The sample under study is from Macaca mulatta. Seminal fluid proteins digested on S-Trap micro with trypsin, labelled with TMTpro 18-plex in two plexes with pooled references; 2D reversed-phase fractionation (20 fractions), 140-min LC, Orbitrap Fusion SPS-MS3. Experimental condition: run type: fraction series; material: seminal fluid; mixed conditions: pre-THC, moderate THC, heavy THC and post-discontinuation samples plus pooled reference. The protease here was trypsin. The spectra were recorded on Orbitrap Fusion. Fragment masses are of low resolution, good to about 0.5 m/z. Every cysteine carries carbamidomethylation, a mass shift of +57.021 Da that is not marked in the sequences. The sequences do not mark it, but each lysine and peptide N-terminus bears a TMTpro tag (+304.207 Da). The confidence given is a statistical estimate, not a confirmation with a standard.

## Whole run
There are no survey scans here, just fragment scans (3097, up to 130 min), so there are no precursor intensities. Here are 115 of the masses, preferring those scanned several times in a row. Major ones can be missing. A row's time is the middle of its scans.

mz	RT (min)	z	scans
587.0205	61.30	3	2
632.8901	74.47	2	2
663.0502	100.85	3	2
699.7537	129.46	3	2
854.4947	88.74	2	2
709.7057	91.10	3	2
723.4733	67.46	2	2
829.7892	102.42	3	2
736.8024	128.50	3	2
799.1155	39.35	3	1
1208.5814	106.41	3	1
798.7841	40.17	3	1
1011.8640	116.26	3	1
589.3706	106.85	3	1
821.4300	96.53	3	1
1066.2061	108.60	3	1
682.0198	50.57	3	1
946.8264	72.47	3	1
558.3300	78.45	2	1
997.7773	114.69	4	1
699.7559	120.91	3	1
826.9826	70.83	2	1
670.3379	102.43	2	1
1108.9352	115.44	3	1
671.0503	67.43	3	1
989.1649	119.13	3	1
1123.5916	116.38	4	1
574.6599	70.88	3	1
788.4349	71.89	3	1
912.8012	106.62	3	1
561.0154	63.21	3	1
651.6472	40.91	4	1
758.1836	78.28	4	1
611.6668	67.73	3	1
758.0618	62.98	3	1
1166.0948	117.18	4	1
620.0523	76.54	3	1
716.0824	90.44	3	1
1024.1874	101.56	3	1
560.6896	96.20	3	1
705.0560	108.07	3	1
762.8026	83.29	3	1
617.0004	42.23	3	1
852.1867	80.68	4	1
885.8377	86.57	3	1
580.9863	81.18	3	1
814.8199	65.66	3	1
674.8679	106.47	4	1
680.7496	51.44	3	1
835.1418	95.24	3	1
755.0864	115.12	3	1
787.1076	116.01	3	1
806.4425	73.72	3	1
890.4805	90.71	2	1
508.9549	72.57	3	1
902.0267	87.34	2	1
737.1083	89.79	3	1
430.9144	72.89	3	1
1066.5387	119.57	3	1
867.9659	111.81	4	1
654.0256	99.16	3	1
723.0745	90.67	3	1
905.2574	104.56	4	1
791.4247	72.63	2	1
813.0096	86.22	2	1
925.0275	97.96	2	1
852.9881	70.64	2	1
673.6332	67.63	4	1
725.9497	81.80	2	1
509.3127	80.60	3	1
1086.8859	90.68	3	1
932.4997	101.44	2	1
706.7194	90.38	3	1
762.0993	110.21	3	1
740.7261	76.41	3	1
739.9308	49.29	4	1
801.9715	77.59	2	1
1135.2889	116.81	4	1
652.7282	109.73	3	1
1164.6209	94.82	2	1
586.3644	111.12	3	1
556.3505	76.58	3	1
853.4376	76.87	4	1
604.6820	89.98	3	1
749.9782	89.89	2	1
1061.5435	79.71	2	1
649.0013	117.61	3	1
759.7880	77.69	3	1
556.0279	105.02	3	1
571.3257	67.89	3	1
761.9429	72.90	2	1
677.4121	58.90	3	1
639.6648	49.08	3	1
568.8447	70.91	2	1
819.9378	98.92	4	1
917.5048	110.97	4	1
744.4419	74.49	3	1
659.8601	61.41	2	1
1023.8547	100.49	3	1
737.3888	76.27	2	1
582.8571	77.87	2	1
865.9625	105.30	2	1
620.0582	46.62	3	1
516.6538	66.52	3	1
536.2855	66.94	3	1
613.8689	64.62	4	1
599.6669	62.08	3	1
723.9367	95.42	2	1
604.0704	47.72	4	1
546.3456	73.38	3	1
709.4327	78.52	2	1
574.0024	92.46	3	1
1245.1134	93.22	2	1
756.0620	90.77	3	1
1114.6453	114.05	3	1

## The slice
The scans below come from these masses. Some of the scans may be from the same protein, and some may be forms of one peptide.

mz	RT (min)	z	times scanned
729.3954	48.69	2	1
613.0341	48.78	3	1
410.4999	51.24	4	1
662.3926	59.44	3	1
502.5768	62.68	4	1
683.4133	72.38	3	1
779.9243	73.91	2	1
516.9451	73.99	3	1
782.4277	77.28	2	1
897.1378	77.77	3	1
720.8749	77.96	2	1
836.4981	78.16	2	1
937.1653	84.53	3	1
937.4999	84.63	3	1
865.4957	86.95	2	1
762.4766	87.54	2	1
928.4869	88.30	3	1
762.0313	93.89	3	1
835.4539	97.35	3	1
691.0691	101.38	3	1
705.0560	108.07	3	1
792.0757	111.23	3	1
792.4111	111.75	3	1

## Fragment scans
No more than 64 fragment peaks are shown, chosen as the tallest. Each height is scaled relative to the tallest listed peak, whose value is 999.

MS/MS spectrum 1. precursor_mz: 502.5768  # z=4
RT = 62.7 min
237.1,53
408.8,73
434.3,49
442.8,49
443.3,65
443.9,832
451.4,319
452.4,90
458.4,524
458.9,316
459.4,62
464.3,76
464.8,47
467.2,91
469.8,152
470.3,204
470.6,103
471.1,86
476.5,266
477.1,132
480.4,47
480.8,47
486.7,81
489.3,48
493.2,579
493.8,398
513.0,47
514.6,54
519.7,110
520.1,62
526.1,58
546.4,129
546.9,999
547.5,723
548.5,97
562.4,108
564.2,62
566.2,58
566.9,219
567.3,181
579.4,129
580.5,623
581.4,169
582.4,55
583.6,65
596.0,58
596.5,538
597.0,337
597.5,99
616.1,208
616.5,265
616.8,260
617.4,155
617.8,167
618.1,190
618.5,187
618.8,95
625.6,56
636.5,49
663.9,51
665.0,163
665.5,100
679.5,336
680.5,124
Suggested sequence: KIIEVHVEK (confident)
Fragment matches: 451.4 y1; 580.5 y2; 679.5 y3; 408.8 y4++; 458.4 y5++; 579.4 y7++; 546.9 b4++; 596.5 b5++; 665.0 b6++; 443.9 b6+++; 434.3 y1-NH3; 562.4 y2-H2O; 452.4 y1 13C; 581.4 y2 13C; 680.5 y3 13C

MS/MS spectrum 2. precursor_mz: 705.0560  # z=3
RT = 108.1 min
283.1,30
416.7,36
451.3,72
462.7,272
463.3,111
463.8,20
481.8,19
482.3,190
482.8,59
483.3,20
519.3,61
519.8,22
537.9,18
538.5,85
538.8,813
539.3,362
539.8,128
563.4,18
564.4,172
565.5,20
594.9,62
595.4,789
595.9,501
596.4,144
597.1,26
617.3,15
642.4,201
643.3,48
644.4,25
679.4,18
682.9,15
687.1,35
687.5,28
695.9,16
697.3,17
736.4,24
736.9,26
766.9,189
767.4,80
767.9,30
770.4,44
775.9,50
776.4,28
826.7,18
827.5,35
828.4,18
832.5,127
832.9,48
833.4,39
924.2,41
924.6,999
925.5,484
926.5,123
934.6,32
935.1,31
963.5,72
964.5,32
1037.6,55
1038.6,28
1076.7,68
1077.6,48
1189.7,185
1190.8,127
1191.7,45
Suggested sequence: PGMLEMLLPGQPEAVAR (confident)
Fragment matches: 642.4 y6; 770.4 y7; 827.5 y8; 924.6 y9; 462.7 y9++; 1037.6 y10; 519.3 y10++; 832.5 b5; 963.5 b6; 482.3 b6++; 1076.7 b7; 538.8 b7++; 1189.7 b8; 595.4 b8++; 736.4 b11++; 934.6 b15++; 643.3 y6 13C; 828.4 y8 13C; 925.5 y9 13C; 964.5 b6 13C; 1038.6 y10 13C; 1077.6 b7 13C; 1190.8 b8 13C

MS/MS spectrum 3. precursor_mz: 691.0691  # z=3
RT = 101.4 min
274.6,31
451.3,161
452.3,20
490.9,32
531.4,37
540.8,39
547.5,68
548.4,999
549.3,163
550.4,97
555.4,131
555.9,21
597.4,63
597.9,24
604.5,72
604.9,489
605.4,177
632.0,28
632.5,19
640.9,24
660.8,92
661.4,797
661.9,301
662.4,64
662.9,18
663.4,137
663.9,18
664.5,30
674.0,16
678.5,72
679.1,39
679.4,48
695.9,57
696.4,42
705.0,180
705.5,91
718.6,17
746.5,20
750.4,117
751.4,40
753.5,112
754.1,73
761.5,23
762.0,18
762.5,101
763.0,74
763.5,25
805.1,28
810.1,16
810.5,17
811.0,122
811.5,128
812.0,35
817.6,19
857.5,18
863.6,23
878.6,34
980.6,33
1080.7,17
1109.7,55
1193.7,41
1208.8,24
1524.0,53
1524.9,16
Suggested sequence: LISQAYEVLSDPK (confident)
Fragment matches: 451.3 y1; 548.4 y2; 274.6 y2++; 663.4 y3; 750.4 y4; 863.6 y5; 531.4 b2; 746.5 b4; 817.6 b5; 980.6 b6; 490.9 b6++; 1109.7 b7; 555.4 b7++; 1208.8 b8; 604.9 b8++; 661.4 b9++; 705.0 b10++; 1524.0 b11; 811.0 b12++; 695.9 b10-H2O++; 753.5 b11-H2O++; 452.3 y1 13C; 549.3 y2 13C; 751.4 y4 13C; 1524.9 b11 13C

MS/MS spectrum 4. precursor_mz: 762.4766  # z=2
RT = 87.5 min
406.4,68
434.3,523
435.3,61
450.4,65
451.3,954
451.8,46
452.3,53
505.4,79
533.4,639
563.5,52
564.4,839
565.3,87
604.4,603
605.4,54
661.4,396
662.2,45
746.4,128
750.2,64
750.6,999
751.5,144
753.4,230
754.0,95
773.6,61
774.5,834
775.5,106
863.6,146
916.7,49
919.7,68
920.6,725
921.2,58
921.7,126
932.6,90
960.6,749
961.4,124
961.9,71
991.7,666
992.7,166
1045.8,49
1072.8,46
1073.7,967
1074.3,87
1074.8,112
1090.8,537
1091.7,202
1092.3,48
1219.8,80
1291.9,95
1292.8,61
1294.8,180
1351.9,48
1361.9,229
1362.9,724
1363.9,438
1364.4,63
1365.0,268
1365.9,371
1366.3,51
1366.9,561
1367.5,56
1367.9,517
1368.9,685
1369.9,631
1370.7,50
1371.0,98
Suggested sequence: EVAGLWIK (confident)
Fragment matches: 451.3 y1; 564.4 y2; 750.6 y3; 863.6 y4; 920.6 y5; 991.7 y6; 1090.8 y7; 434.3 b1; 533.4 b2; 604.4 b3; 661.4 b4; 774.5 b5; 960.6 b6; 1073.7 b7; 1072.8 y7-H2O; 406.4 a1; 505.4 a2; 932.6 a6; 1045.8 a7; 753.4 precursor-H2O++; 435.3 b1 13C; 565.3 y2 13C; 605.4 b3 13C; 751.5 y3 13C; 775.5 b5 13C; 961.4 b6 13C; 992.7 y6 13C; 1091.7 y7 13C

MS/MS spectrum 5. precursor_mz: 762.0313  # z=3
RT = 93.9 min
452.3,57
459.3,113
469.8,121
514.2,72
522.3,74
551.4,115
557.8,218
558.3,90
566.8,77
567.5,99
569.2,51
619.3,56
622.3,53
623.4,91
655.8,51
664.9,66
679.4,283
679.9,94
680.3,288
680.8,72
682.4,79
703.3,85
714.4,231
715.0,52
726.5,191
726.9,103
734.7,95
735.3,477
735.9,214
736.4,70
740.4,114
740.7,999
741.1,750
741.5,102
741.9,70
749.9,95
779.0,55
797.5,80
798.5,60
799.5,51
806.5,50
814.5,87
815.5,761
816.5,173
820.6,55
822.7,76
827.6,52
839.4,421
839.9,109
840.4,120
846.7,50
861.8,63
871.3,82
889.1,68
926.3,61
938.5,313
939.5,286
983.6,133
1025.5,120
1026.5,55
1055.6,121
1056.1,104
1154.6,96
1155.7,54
Suggested sequence: FVYTPAM[Oxidation]ESVCGYFHR (confident)
Fragment matches: 459.3 y3; 622.3 y4; 679.4 y5; 839.4 y6; 938.5 y7; 469.8 y7++; 1025.5 y8; 1154.6 y9; 735.3 y12++; 452.3 b1; 551.4 b2; 714.4 b3; 815.5 b4; 983.6 b6; 1055.6 b15++; 726.5 y12-H2O++; 797.5 b4-H2O; 664.9 b9-H2O++; 816.5 b4 13C; 1026.5 y8 13C; 1155.7 y9 13C

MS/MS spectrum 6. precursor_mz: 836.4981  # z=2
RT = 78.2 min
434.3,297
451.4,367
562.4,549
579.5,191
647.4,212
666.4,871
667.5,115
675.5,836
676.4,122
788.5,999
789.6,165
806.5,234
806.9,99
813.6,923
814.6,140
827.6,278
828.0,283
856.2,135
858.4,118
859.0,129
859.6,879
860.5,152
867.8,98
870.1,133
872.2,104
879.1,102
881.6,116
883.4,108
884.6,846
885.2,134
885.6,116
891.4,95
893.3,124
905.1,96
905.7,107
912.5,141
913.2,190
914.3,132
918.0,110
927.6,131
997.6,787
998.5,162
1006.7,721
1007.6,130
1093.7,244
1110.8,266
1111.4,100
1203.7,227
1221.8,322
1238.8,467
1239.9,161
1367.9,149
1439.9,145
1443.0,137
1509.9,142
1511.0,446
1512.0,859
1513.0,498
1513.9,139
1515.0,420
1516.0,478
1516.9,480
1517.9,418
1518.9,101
Suggested sequence: EQILAFSQK (confident)
Fragment matches: 451.4 y1; 579.5 y2; 666.4 y3; 813.6 y4; 884.6 y5; 997.6 y6; 1110.8 y7; 1238.8 y8; 434.3 b1; 562.4 b2; 675.5 b3; 788.5 b4; 859.6 b5; 1006.7 b6; 1093.7 b7; 1221.8 b8; 1203.7 b8-H2O; 647.4 a3; 827.6 precursor-H2O++; 667.5 y3 13C; 676.4 b3 13C; 789.6 b4 13C; 814.6 y4 13C; 860.5 b5 13C; 998.5 y6 13C; 1007.6 b6 13C; 1239.9 y8 13C

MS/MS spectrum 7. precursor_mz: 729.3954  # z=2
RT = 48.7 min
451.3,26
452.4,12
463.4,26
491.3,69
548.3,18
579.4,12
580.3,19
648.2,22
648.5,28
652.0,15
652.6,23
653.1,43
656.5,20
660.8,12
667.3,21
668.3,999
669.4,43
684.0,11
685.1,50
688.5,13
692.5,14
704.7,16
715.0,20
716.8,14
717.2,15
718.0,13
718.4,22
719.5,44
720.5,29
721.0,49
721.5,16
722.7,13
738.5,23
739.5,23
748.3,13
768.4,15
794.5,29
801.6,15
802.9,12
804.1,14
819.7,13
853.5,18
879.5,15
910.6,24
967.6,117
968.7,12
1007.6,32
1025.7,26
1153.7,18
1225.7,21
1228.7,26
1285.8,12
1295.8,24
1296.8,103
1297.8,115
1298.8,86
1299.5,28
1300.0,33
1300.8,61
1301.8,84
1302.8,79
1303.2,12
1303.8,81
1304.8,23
Suggested sequence: WGGNCQK (fairly confident)
Fragment matches: 451.3 y1; 739.5 y3; 910.6 y5; 967.6 y6; 491.3 b1; 719.5 b4; 1007.6 b6; 463.4 a1; 968.7 y6 13C

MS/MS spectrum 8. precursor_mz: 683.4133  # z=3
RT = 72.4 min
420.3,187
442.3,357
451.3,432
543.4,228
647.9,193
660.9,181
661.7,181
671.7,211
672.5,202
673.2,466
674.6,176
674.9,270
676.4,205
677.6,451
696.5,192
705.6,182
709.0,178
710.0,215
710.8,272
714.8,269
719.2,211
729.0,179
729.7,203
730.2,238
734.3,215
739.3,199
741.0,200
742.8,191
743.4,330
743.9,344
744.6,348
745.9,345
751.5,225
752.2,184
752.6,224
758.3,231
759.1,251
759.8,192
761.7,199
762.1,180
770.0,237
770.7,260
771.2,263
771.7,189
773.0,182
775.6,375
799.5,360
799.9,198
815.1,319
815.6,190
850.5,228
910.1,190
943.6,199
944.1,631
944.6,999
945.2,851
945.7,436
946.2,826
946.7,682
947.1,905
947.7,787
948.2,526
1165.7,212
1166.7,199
Suggested sequence: DSIMVLSDKK (confident)
Fragment matches: 451.3 y1; 442.3 y2++; 714.8 y7++; 815.1 y9++; 420.3 b1; 751.5 b4; 850.5 b5; 1165.7 b8; 799.5 b9++; 677.6 precursor-H2O+++

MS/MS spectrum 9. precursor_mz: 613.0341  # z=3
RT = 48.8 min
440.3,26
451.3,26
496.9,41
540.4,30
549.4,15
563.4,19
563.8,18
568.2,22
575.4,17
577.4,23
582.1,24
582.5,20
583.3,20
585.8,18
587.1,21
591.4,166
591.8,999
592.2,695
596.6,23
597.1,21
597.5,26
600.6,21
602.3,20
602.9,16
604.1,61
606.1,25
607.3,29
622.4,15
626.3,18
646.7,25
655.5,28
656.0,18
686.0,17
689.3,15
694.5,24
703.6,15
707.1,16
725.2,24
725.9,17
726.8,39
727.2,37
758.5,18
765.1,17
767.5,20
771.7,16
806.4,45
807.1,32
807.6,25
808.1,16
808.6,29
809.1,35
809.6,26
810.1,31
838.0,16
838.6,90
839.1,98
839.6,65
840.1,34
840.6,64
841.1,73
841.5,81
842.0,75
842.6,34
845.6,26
Suggested sequence: KAALSM[Oxidation]CK (fairly confident)
Fragment matches: 451.3 y1; 845.6 y4; 808.6 b2

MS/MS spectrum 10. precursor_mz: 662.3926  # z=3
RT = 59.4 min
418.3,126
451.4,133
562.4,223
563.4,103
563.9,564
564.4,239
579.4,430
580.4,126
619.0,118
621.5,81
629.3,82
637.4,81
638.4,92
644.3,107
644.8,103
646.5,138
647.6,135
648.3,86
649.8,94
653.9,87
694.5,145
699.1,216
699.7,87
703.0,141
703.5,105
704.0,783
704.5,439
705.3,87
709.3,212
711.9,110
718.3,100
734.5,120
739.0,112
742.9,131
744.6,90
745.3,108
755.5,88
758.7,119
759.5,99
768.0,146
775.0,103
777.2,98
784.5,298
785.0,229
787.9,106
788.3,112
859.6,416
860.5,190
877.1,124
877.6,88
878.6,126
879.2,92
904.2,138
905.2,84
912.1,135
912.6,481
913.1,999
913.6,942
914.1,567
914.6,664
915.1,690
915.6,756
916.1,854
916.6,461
Suggested sequence: LYYDKDQK (confident)
Fragment matches: 451.4 y1; 579.4 y2; 694.5 y3; 563.9 y4++; 621.5 y5++; 703.0 y6++; 784.5 y7++; 418.3 b1; 744.6 b3; 859.6 b4; 646.5 b5++; 704.0 b6++; 768.0 b7++; 580.4 y2 13C; 860.5 b4 13C

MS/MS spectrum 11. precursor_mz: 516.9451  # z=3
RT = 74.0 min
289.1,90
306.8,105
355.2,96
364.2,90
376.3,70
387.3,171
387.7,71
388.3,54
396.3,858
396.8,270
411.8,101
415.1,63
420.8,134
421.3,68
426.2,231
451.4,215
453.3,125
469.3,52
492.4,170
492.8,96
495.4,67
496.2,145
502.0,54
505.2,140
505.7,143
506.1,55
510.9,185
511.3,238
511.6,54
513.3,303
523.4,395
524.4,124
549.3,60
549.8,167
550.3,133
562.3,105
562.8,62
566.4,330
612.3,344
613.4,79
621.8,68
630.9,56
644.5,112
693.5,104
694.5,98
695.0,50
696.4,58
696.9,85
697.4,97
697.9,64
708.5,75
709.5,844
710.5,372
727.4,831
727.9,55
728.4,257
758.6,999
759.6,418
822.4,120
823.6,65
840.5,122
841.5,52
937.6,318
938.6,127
Suggested sequence: AFWLDVSHNR (confident)
Fragment matches: 289.1 y2; 426.2 y3; 513.3 y4; 612.3 y5; 306.8 y5++; 727.4 y6; 364.2 y6++; 840.5 y7; 420.8 y7++; 376.3 b1; 523.4 b2; 709.5 b3; 937.6 b5; 469.3 b5++; 562.3 b7++; 630.9 b8++; 621.8 b8-H2O++; 355.2 y6-H2O++ or b3++; 411.8 y7-H2O++ or b4++; 822.4 y7-H2O or b4; 511.3 precursor-H2O+++; 524.4 b2 13C; 613.4 y5 13C; 710.5 b3 13C; 841.5 y7 13C; 938.6 b5 13C

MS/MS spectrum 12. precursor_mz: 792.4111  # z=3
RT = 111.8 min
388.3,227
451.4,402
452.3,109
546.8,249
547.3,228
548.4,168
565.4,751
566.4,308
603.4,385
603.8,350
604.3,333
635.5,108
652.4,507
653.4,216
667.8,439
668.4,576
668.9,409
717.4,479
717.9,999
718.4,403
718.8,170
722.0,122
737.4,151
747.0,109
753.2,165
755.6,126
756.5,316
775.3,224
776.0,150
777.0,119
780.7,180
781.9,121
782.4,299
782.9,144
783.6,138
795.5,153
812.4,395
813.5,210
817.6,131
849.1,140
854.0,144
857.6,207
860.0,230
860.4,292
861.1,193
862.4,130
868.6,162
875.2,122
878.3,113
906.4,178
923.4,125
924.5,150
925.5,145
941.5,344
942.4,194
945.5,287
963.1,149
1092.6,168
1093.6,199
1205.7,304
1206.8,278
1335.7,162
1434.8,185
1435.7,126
Suggested sequence: GICYFFIEVECSNK with an M+1 precursor (confident)
Fragment matches: 451.4 y1; 565.4 y2; 652.4 y3; 812.4 y4; 941.5 y5; 945.5 b5; 1092.6 b6; 1205.7 b7; 603.4 b7++; 667.8 b8++; 717.4 b9++; 782.4 b10++; 795.5 y4-NH3; 452.3 y1 13C; 566.4 y2 13C; 653.4 y3 13C; 813.5 y4 13C; 942.4 y5 13C; 1206.8 b7 13C

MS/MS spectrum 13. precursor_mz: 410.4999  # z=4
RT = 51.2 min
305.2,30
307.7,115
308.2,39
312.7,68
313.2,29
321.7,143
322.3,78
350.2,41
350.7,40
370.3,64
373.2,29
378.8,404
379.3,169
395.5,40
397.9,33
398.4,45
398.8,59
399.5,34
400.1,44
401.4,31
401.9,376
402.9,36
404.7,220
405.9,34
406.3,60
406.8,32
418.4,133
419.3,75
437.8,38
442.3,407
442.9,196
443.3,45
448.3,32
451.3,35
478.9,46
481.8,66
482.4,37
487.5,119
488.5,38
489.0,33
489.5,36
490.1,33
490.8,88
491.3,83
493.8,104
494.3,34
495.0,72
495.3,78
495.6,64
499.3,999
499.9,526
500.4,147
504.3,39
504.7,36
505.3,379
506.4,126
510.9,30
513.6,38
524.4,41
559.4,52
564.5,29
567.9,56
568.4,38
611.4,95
Suggested sequence: LSHNAIASLRPR (confident)
Fragment matches: 442.3 y8++; 499.3 y9++; 418.4 b1; 505.3 b2; 321.7 b3++; 378.8 b4++; 611.4 y11++ or y5-NH3

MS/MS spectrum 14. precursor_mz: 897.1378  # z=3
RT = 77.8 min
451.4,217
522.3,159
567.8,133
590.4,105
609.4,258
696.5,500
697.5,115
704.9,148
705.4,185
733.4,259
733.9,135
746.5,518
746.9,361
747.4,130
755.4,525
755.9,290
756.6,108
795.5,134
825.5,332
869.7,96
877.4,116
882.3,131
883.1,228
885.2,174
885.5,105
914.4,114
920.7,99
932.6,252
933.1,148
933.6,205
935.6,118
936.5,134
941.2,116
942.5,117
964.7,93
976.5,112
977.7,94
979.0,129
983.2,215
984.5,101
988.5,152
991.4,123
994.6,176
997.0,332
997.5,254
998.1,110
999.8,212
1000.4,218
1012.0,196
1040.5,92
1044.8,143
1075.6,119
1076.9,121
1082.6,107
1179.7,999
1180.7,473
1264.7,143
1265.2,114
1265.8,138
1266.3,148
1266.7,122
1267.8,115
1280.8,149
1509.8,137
Suggested sequence: none found

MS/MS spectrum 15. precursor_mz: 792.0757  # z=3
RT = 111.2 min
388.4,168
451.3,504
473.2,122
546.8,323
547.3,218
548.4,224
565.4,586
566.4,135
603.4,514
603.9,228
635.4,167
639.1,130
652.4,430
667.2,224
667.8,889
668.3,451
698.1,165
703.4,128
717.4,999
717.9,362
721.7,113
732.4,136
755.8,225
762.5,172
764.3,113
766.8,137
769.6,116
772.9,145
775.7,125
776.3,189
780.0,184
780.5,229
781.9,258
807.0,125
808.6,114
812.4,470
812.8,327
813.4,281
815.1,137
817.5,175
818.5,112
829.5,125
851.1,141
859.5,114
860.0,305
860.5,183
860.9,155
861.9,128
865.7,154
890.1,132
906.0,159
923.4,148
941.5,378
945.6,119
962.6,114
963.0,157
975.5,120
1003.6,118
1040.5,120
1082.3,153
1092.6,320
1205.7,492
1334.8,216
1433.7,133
Suggested sequence: GICYFFIEVECSNK (confident)
Fragment matches: 451.3 y1; 565.4 y2; 652.4 y3; 812.4 y4; 941.5 y5; 1040.5 y6; 635.4 b3; 945.6 b5; 1092.6 b6; 546.8 b6++; 1205.7 b7; 603.4 b7++; 1334.8 b8; 667.8 b8++; 1433.7 b9; 717.4 b9++; 781.9 b10++; 962.6 b13++; 780.0 y10-H2O++; 772.9 b10-H2O++; 566.4 y2 13C

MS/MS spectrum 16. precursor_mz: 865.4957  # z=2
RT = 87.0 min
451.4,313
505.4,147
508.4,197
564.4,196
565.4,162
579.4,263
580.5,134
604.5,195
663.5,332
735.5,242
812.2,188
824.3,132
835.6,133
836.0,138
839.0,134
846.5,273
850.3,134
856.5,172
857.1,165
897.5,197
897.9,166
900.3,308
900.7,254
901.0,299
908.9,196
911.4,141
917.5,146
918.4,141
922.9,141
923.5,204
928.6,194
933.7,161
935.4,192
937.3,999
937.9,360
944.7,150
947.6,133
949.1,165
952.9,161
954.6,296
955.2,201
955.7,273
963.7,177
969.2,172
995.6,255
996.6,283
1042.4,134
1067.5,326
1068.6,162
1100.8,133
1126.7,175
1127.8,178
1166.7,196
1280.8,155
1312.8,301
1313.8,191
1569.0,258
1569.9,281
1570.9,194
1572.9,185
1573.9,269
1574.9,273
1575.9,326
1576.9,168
Suggested sequence: LSVMGCDVLK (confident)
Fragment matches: 451.4 y1; 564.4 y2; 663.5 y3; 995.6 y6; 1126.7 y7; 1312.8 y9; 505.4 b2; 604.5 b3; 735.5 b4; 1067.5 b7; 1166.7 b8; 856.5 precursor-H2O++; 1068.6 b7 13C; 1313.8 y9 13C

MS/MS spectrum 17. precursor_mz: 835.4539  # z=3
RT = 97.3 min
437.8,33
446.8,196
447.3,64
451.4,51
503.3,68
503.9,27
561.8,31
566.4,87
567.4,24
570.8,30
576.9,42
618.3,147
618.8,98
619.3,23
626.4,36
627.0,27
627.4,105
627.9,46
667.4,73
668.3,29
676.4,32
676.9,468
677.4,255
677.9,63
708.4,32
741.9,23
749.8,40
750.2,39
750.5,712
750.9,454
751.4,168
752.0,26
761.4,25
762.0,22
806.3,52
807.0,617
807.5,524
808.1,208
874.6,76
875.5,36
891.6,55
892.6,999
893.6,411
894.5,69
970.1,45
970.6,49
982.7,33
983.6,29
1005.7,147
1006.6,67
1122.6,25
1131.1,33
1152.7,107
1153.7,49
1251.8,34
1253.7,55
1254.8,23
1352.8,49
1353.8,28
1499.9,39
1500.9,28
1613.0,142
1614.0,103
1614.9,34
Suggested sequence: AQGFTEDSIVFLPQTDK (confident)
Fragment matches: 451.4 y1; 566.4 y2; 667.4 y3; 892.6 y5; 446.8 y5++; 1005.7 y6; 1152.7 y7; 576.9 y7++; 1251.8 y8; 626.4 y8++; 708.4 b4; 570.8 b8++; 1253.7 b9; 627.4 b9++; 1352.8 b10; 676.9 b10++; 1499.9 b11; 750.5 b11++; 1613.0 b12; 807.0 b12++; 970.1 b15++; 874.6 y5-H2O; 1122.6 b8-H2O; 561.8 b8-H2O++; 618.3 b9-H2O++; 567.4 y2 13C; 668.3 y3 13C; 893.6 y5 13C; 1006.6 y6 13C; 1153.7 y7 13C; 1254.8 b9 13C; 1353.8 b10 13C; 1500.9 b11 13C; 1614.0 b12 13C

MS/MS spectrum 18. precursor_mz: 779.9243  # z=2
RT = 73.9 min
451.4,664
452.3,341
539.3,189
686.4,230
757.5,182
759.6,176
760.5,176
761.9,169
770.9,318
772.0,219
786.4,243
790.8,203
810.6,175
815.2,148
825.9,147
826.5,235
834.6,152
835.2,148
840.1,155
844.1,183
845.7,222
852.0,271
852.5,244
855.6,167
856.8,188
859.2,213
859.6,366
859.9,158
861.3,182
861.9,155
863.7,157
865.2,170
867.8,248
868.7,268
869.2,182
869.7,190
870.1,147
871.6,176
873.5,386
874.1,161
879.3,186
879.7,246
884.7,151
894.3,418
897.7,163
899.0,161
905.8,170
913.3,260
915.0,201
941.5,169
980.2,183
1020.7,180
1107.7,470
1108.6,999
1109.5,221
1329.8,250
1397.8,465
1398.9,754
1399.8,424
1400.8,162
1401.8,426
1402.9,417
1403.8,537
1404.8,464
Suggested sequence: FSFSGYDK (confident)
Fragment matches: 451.4 y1; 786.4 y4; 873.5 y5; 1020.7 y6; 1107.7 y7; 539.3 b2; 686.4 b3; 1108.6 b7; 770.9 precursor-H2O++; 1109.5 b7 13C

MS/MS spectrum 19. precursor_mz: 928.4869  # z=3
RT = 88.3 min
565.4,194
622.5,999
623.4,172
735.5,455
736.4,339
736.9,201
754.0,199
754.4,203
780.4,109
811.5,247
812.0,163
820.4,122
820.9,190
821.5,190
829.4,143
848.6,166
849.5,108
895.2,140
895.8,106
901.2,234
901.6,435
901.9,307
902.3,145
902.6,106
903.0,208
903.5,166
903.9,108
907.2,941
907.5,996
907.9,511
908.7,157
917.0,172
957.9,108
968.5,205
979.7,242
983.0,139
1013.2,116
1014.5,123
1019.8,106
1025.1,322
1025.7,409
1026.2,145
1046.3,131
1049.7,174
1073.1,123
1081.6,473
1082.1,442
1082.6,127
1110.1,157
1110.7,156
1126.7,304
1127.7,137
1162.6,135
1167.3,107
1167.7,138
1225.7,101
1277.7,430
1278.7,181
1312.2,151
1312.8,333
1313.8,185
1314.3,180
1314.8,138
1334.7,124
Suggested sequence: QTWTVQNN[Deamidated]GHSVM[Oxidation]MLLGNK (fairly confident); or QTWTVQNN[Deamidated]GHSVMM[Oxidation]LLGNK (doubtful)
The doubt is over which residue is modified.
Fragment matches, assuming the first: 565.4 y2; 622.5 y3; 735.5 y4; 848.6 y5; 979.7 y6; 1126.7 y7; 1225.7 y8; 1312.8 y9; 754.0 y11++; 811.5 y12++; 821.5 b4; 1162.6 b7; 1277.7 b8; 1334.7 b9; 829.4 b12++; 968.5 b14++; 1025.1 b15++; 1081.6 b16++; 1110.1 b17++; 1167.3 b18++ or y18-H2O++; 623.4 y3 13C; 849.5 y5 13C; 1127.7 y7 13C; 1278.7 b8 13C; 1313.8 y9 13C

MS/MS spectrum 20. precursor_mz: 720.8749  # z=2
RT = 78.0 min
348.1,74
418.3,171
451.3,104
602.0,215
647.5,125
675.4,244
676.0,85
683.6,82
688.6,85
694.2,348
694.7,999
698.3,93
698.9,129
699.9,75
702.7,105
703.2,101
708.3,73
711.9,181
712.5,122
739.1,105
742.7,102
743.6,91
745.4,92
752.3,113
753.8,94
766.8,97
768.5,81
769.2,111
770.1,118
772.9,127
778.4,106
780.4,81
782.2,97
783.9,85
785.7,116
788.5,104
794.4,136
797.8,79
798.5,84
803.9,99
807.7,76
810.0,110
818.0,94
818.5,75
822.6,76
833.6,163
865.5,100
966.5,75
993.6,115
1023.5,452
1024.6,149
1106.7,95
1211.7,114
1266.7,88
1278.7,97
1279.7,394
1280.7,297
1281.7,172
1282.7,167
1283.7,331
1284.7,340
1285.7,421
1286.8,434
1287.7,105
Suggested sequence: LGTAWCLCR (fairly confident)
Fragment matches: 794.4 y5; 865.5 y6; 966.5 y7; 1023.5 y8; 418.3 b1; 647.5 b4; 833.6 b5; 993.6 b6; 1106.7 b7; 1266.7 b8; 711.9 precursor-H2O++; 1024.6 y8 13C

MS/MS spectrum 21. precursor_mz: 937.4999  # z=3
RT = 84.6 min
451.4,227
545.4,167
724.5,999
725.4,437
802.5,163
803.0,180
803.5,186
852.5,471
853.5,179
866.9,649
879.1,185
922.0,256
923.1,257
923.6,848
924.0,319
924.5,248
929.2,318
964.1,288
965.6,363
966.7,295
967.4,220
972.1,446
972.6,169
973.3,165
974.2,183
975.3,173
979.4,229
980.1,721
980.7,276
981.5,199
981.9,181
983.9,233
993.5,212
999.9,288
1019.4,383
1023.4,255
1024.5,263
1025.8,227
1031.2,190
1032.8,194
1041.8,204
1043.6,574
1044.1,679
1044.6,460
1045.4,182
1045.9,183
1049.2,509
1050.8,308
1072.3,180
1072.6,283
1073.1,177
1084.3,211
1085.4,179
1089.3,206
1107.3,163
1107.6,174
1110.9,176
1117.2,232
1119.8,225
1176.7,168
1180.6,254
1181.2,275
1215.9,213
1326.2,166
Suggested sequence: LQ[Deamidated]SGTHCLWTDQLLQGSEK (leaning); or LQSGTHCLWTDQ[Deamidated]LLQGSEK (doubtful); or LQSGTHCLWTDQLLQGSEK with an M+1 precursor (doubtful)
Fragment matches, assuming the first: 451.4 y1; 724.5 y4; 852.5 y5; 965.6 y6; 1089.3 y16++; 545.4 b7++; 803.0 b11++; 866.9 b12++; 923.6 b13++; 980.1 b14++; 1044.1 b15++; 1180.6 b18++; 1107.3 b17-H2O++; 1072.6 b16++ or b7-NH3; 725.4 y4 13C; 853.5 y5 13C

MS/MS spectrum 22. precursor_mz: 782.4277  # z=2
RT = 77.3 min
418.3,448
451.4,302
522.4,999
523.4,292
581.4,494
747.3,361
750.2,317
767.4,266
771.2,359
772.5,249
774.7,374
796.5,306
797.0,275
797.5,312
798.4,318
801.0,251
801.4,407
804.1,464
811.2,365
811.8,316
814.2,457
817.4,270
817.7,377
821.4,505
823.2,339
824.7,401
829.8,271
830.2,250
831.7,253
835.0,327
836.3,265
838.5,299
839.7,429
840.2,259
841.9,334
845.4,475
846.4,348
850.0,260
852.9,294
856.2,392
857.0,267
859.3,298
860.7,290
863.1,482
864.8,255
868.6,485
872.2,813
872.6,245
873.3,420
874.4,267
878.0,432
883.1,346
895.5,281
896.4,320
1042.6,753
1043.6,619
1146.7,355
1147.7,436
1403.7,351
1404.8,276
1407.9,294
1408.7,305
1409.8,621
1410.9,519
Suggested sequence: LYWCDAK (fairly confident)
Fragment matches: 451.4 y1; 522.4 y2; 797.5 y4; 1146.7 y6; 418.3 b1; 581.4 b2; 767.4 b3; 1042.6 b5; 523.4 y2 13C; 1043.6 b5 13C

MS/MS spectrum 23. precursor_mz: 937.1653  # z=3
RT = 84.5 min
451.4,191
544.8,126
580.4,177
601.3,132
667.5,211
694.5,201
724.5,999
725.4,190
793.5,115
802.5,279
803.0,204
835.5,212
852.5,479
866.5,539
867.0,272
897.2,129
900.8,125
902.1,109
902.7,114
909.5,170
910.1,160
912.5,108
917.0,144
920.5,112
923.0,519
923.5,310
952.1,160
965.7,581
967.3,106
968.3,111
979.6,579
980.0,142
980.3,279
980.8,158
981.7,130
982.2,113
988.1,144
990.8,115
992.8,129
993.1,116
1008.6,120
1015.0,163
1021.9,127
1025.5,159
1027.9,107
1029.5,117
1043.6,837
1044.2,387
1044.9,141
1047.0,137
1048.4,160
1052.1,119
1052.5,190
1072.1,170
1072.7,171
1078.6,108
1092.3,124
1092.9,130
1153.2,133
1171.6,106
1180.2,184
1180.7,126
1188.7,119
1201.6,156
Suggested sequence: LQSGTHCLWTDQLLQGSEK (confident)
Fragment matches: 451.4 y1; 580.4 y2; 667.5 y3; 724.5 y4; 852.5 y5; 965.7 y6; 1078.6 y7; 544.8 b7++; 1201.6 b8; 601.3 b8++; 694.5 b9++; 802.5 b11++; 866.5 b12++; 923.0 b13++; 979.6 b14++; 1043.6 b15++; 1072.1 b16++; 1180.2 b18++; 835.5 y5-NH3; 1188.7 y8-H2O; 725.4 y4 13C

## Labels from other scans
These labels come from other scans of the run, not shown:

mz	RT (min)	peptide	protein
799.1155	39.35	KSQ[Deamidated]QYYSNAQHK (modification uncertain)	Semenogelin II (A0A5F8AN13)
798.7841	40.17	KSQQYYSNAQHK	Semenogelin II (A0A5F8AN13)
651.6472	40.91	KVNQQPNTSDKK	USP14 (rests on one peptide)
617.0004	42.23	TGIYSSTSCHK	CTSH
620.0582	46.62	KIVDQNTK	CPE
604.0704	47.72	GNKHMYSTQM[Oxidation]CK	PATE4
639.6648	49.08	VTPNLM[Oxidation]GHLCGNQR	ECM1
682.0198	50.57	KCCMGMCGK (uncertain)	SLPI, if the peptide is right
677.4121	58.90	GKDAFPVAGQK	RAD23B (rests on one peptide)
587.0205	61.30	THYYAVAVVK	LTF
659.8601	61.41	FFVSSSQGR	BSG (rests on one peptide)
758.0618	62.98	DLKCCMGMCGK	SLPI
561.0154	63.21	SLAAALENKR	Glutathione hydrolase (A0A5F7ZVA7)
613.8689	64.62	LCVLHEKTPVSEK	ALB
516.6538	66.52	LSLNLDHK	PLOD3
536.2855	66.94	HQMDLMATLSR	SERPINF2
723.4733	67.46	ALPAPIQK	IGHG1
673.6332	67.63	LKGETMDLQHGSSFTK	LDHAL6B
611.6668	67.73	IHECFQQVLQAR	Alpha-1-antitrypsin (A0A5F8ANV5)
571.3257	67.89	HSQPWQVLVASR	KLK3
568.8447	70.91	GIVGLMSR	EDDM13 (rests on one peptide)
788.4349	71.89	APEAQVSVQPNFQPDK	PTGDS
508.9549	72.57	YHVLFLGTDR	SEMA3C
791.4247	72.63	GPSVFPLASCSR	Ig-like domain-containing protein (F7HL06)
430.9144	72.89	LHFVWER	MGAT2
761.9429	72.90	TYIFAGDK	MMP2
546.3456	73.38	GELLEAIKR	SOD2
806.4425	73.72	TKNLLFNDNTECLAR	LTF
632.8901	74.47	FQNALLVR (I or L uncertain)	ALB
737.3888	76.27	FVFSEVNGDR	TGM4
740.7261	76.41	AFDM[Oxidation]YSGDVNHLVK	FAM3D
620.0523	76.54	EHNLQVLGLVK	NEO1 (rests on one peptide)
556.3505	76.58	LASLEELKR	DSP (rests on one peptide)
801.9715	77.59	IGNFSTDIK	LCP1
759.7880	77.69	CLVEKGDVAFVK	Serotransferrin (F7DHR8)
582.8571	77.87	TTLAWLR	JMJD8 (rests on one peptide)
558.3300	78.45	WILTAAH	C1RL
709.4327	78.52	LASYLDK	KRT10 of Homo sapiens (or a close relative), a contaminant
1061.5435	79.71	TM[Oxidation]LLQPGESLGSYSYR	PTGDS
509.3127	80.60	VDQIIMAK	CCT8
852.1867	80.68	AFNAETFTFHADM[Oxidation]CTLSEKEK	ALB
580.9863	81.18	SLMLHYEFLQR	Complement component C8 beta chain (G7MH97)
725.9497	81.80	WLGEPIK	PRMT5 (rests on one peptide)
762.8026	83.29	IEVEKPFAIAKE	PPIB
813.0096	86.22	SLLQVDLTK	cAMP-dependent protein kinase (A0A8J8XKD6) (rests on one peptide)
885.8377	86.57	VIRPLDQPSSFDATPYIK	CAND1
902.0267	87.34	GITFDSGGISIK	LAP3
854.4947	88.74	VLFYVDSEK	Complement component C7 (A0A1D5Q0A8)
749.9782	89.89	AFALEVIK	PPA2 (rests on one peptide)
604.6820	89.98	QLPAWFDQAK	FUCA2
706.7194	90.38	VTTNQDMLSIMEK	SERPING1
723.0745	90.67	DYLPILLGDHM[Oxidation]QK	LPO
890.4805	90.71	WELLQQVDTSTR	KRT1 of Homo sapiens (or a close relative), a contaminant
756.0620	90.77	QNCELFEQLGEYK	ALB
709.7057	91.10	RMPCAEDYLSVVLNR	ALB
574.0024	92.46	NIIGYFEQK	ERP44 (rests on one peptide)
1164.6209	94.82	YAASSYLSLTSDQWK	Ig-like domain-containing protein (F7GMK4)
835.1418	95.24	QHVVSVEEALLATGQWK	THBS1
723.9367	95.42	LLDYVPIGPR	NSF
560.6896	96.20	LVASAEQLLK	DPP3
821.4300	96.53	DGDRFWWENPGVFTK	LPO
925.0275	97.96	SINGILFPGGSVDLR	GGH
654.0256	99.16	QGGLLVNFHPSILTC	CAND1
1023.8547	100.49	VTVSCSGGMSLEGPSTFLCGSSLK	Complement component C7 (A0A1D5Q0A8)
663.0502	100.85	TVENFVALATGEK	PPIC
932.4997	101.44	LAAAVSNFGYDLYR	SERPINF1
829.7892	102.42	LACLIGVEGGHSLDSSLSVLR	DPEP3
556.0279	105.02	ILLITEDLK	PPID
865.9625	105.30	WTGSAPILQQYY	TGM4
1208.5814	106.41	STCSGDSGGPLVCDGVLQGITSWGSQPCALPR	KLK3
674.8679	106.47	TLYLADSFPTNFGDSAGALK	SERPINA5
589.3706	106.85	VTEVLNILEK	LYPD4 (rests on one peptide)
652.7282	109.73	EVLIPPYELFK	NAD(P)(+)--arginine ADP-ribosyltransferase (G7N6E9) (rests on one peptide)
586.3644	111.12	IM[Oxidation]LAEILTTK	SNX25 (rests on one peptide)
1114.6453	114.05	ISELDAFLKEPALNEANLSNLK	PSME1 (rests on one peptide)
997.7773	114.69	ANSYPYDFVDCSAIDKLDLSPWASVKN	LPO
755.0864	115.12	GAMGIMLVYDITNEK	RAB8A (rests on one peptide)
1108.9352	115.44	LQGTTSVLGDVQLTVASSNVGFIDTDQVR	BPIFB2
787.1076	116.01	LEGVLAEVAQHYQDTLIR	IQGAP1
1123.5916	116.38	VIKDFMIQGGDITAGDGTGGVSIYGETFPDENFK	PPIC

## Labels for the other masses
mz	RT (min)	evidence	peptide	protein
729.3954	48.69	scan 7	WGGNCQK	CA4
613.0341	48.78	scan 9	KAALSM[Oxidation]CK	PTGDS
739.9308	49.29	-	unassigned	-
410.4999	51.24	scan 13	LSHNAIASLRPR	IGFALS
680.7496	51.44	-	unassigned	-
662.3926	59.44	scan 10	LYYDKDQK	CA4
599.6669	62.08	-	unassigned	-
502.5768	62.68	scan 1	KIIEVHVEK	DNAJA4
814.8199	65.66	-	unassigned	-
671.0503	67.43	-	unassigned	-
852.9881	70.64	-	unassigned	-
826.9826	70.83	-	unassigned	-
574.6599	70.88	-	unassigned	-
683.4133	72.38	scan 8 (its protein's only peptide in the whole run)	DSIMVLSDKK	SMPDL3A (rests on one peptide)
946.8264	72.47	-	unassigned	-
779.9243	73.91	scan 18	FSFSGYDK	CA4
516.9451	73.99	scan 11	AFWLDVSHNR	IGFALS
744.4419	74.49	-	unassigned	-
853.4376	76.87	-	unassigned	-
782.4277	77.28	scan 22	LYWCDAK	EGF
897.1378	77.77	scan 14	unassigned	-
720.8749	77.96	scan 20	LGTAWCLCR	EGF
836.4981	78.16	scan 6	EQILAFSQK	CA4
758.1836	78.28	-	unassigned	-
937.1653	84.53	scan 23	LQSGTHCLWTDQLLQGSEK	TIMP1
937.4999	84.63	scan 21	LQ[Deamidated]SGTHCLWTDQLLQGSEK (modification uncertain)	TIMP1
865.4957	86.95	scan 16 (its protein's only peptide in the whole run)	LSVMGCDVLK	MELTF (rests on one peptide)
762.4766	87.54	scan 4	EVAGLWIK	GM2A
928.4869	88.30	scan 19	QTWTVQNN[Deamidated]GHSVM[Oxidation]MLLGNK (site uncertain)	CA4
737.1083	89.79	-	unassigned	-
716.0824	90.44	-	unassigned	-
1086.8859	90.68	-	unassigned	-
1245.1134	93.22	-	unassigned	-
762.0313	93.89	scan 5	FVYTPAM[Oxidation]ESVCGYFHR	TIMP1
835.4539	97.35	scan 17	AQGFTEDSIVFLPQTDK	PTGDS
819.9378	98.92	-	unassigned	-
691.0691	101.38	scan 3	LISQAYEVLSDPK	DNAJA4
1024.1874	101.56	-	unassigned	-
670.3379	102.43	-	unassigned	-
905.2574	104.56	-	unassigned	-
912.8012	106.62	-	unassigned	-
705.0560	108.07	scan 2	PGMLEMLLPGQPEAVAR	GSS
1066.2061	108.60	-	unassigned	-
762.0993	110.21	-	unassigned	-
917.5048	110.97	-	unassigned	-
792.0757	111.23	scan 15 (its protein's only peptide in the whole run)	GICYFFIEVECSNK	Cytosolic non-specific dipeptidase (G7NK98) (rests on one peptide)
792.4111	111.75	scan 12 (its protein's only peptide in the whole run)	GICYFFIEVECSNK with an M+1 precursor	Cytosolic non-specific dipeptidase (G7NK98) (rests on one peptide)
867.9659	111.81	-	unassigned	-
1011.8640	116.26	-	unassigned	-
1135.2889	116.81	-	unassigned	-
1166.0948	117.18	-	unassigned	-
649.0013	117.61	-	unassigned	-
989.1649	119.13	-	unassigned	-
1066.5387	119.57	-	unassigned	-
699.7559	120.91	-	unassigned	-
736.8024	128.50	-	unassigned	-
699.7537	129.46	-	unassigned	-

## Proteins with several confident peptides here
- Scans 1 and 3: 2 peptides of DnaJ heat shock protein family (Hsp40) member A4 (DNAJA4, F7DDU9). These scans cover residues 76-88 and 236-244 of its 426 residues.
- Scans 5, 21 and 23: 2 peptides of Metalloproteinase inhibitor 1 (TIMP1, Q95KL9). These scans cover residues 83-98 and 162-180 of its 207 residues.
- Scans 6, 7, 10, 18 and 19: 5 peptides of Carbonic anhydrase (CA4, F6PNY6). These scans cover residues 150-156, 178-185, 187-205 and 406-422 of its 471 residues.
- Scans 9 and 17: 2 peptides of Prostaglandin-H2 D-isomerase (PTGDS, F7EEW0). These scans cover residues 59-66 and 169-185 of its 190 residues.
- Scans 11 and 13: 2 peptides of Insulin-like growth factor-binding protein complex acid labile subunit (IGFALS, F6Y7Q4). These scans cover residues 295-306 and 482-491 of its 603 residues.
- Scans 20 and 22: 2 peptides of Pro-epidermal growth factor (EGF, F6TFM0). These scans cover residues 661-667 and 765-773 of its 1213 residues.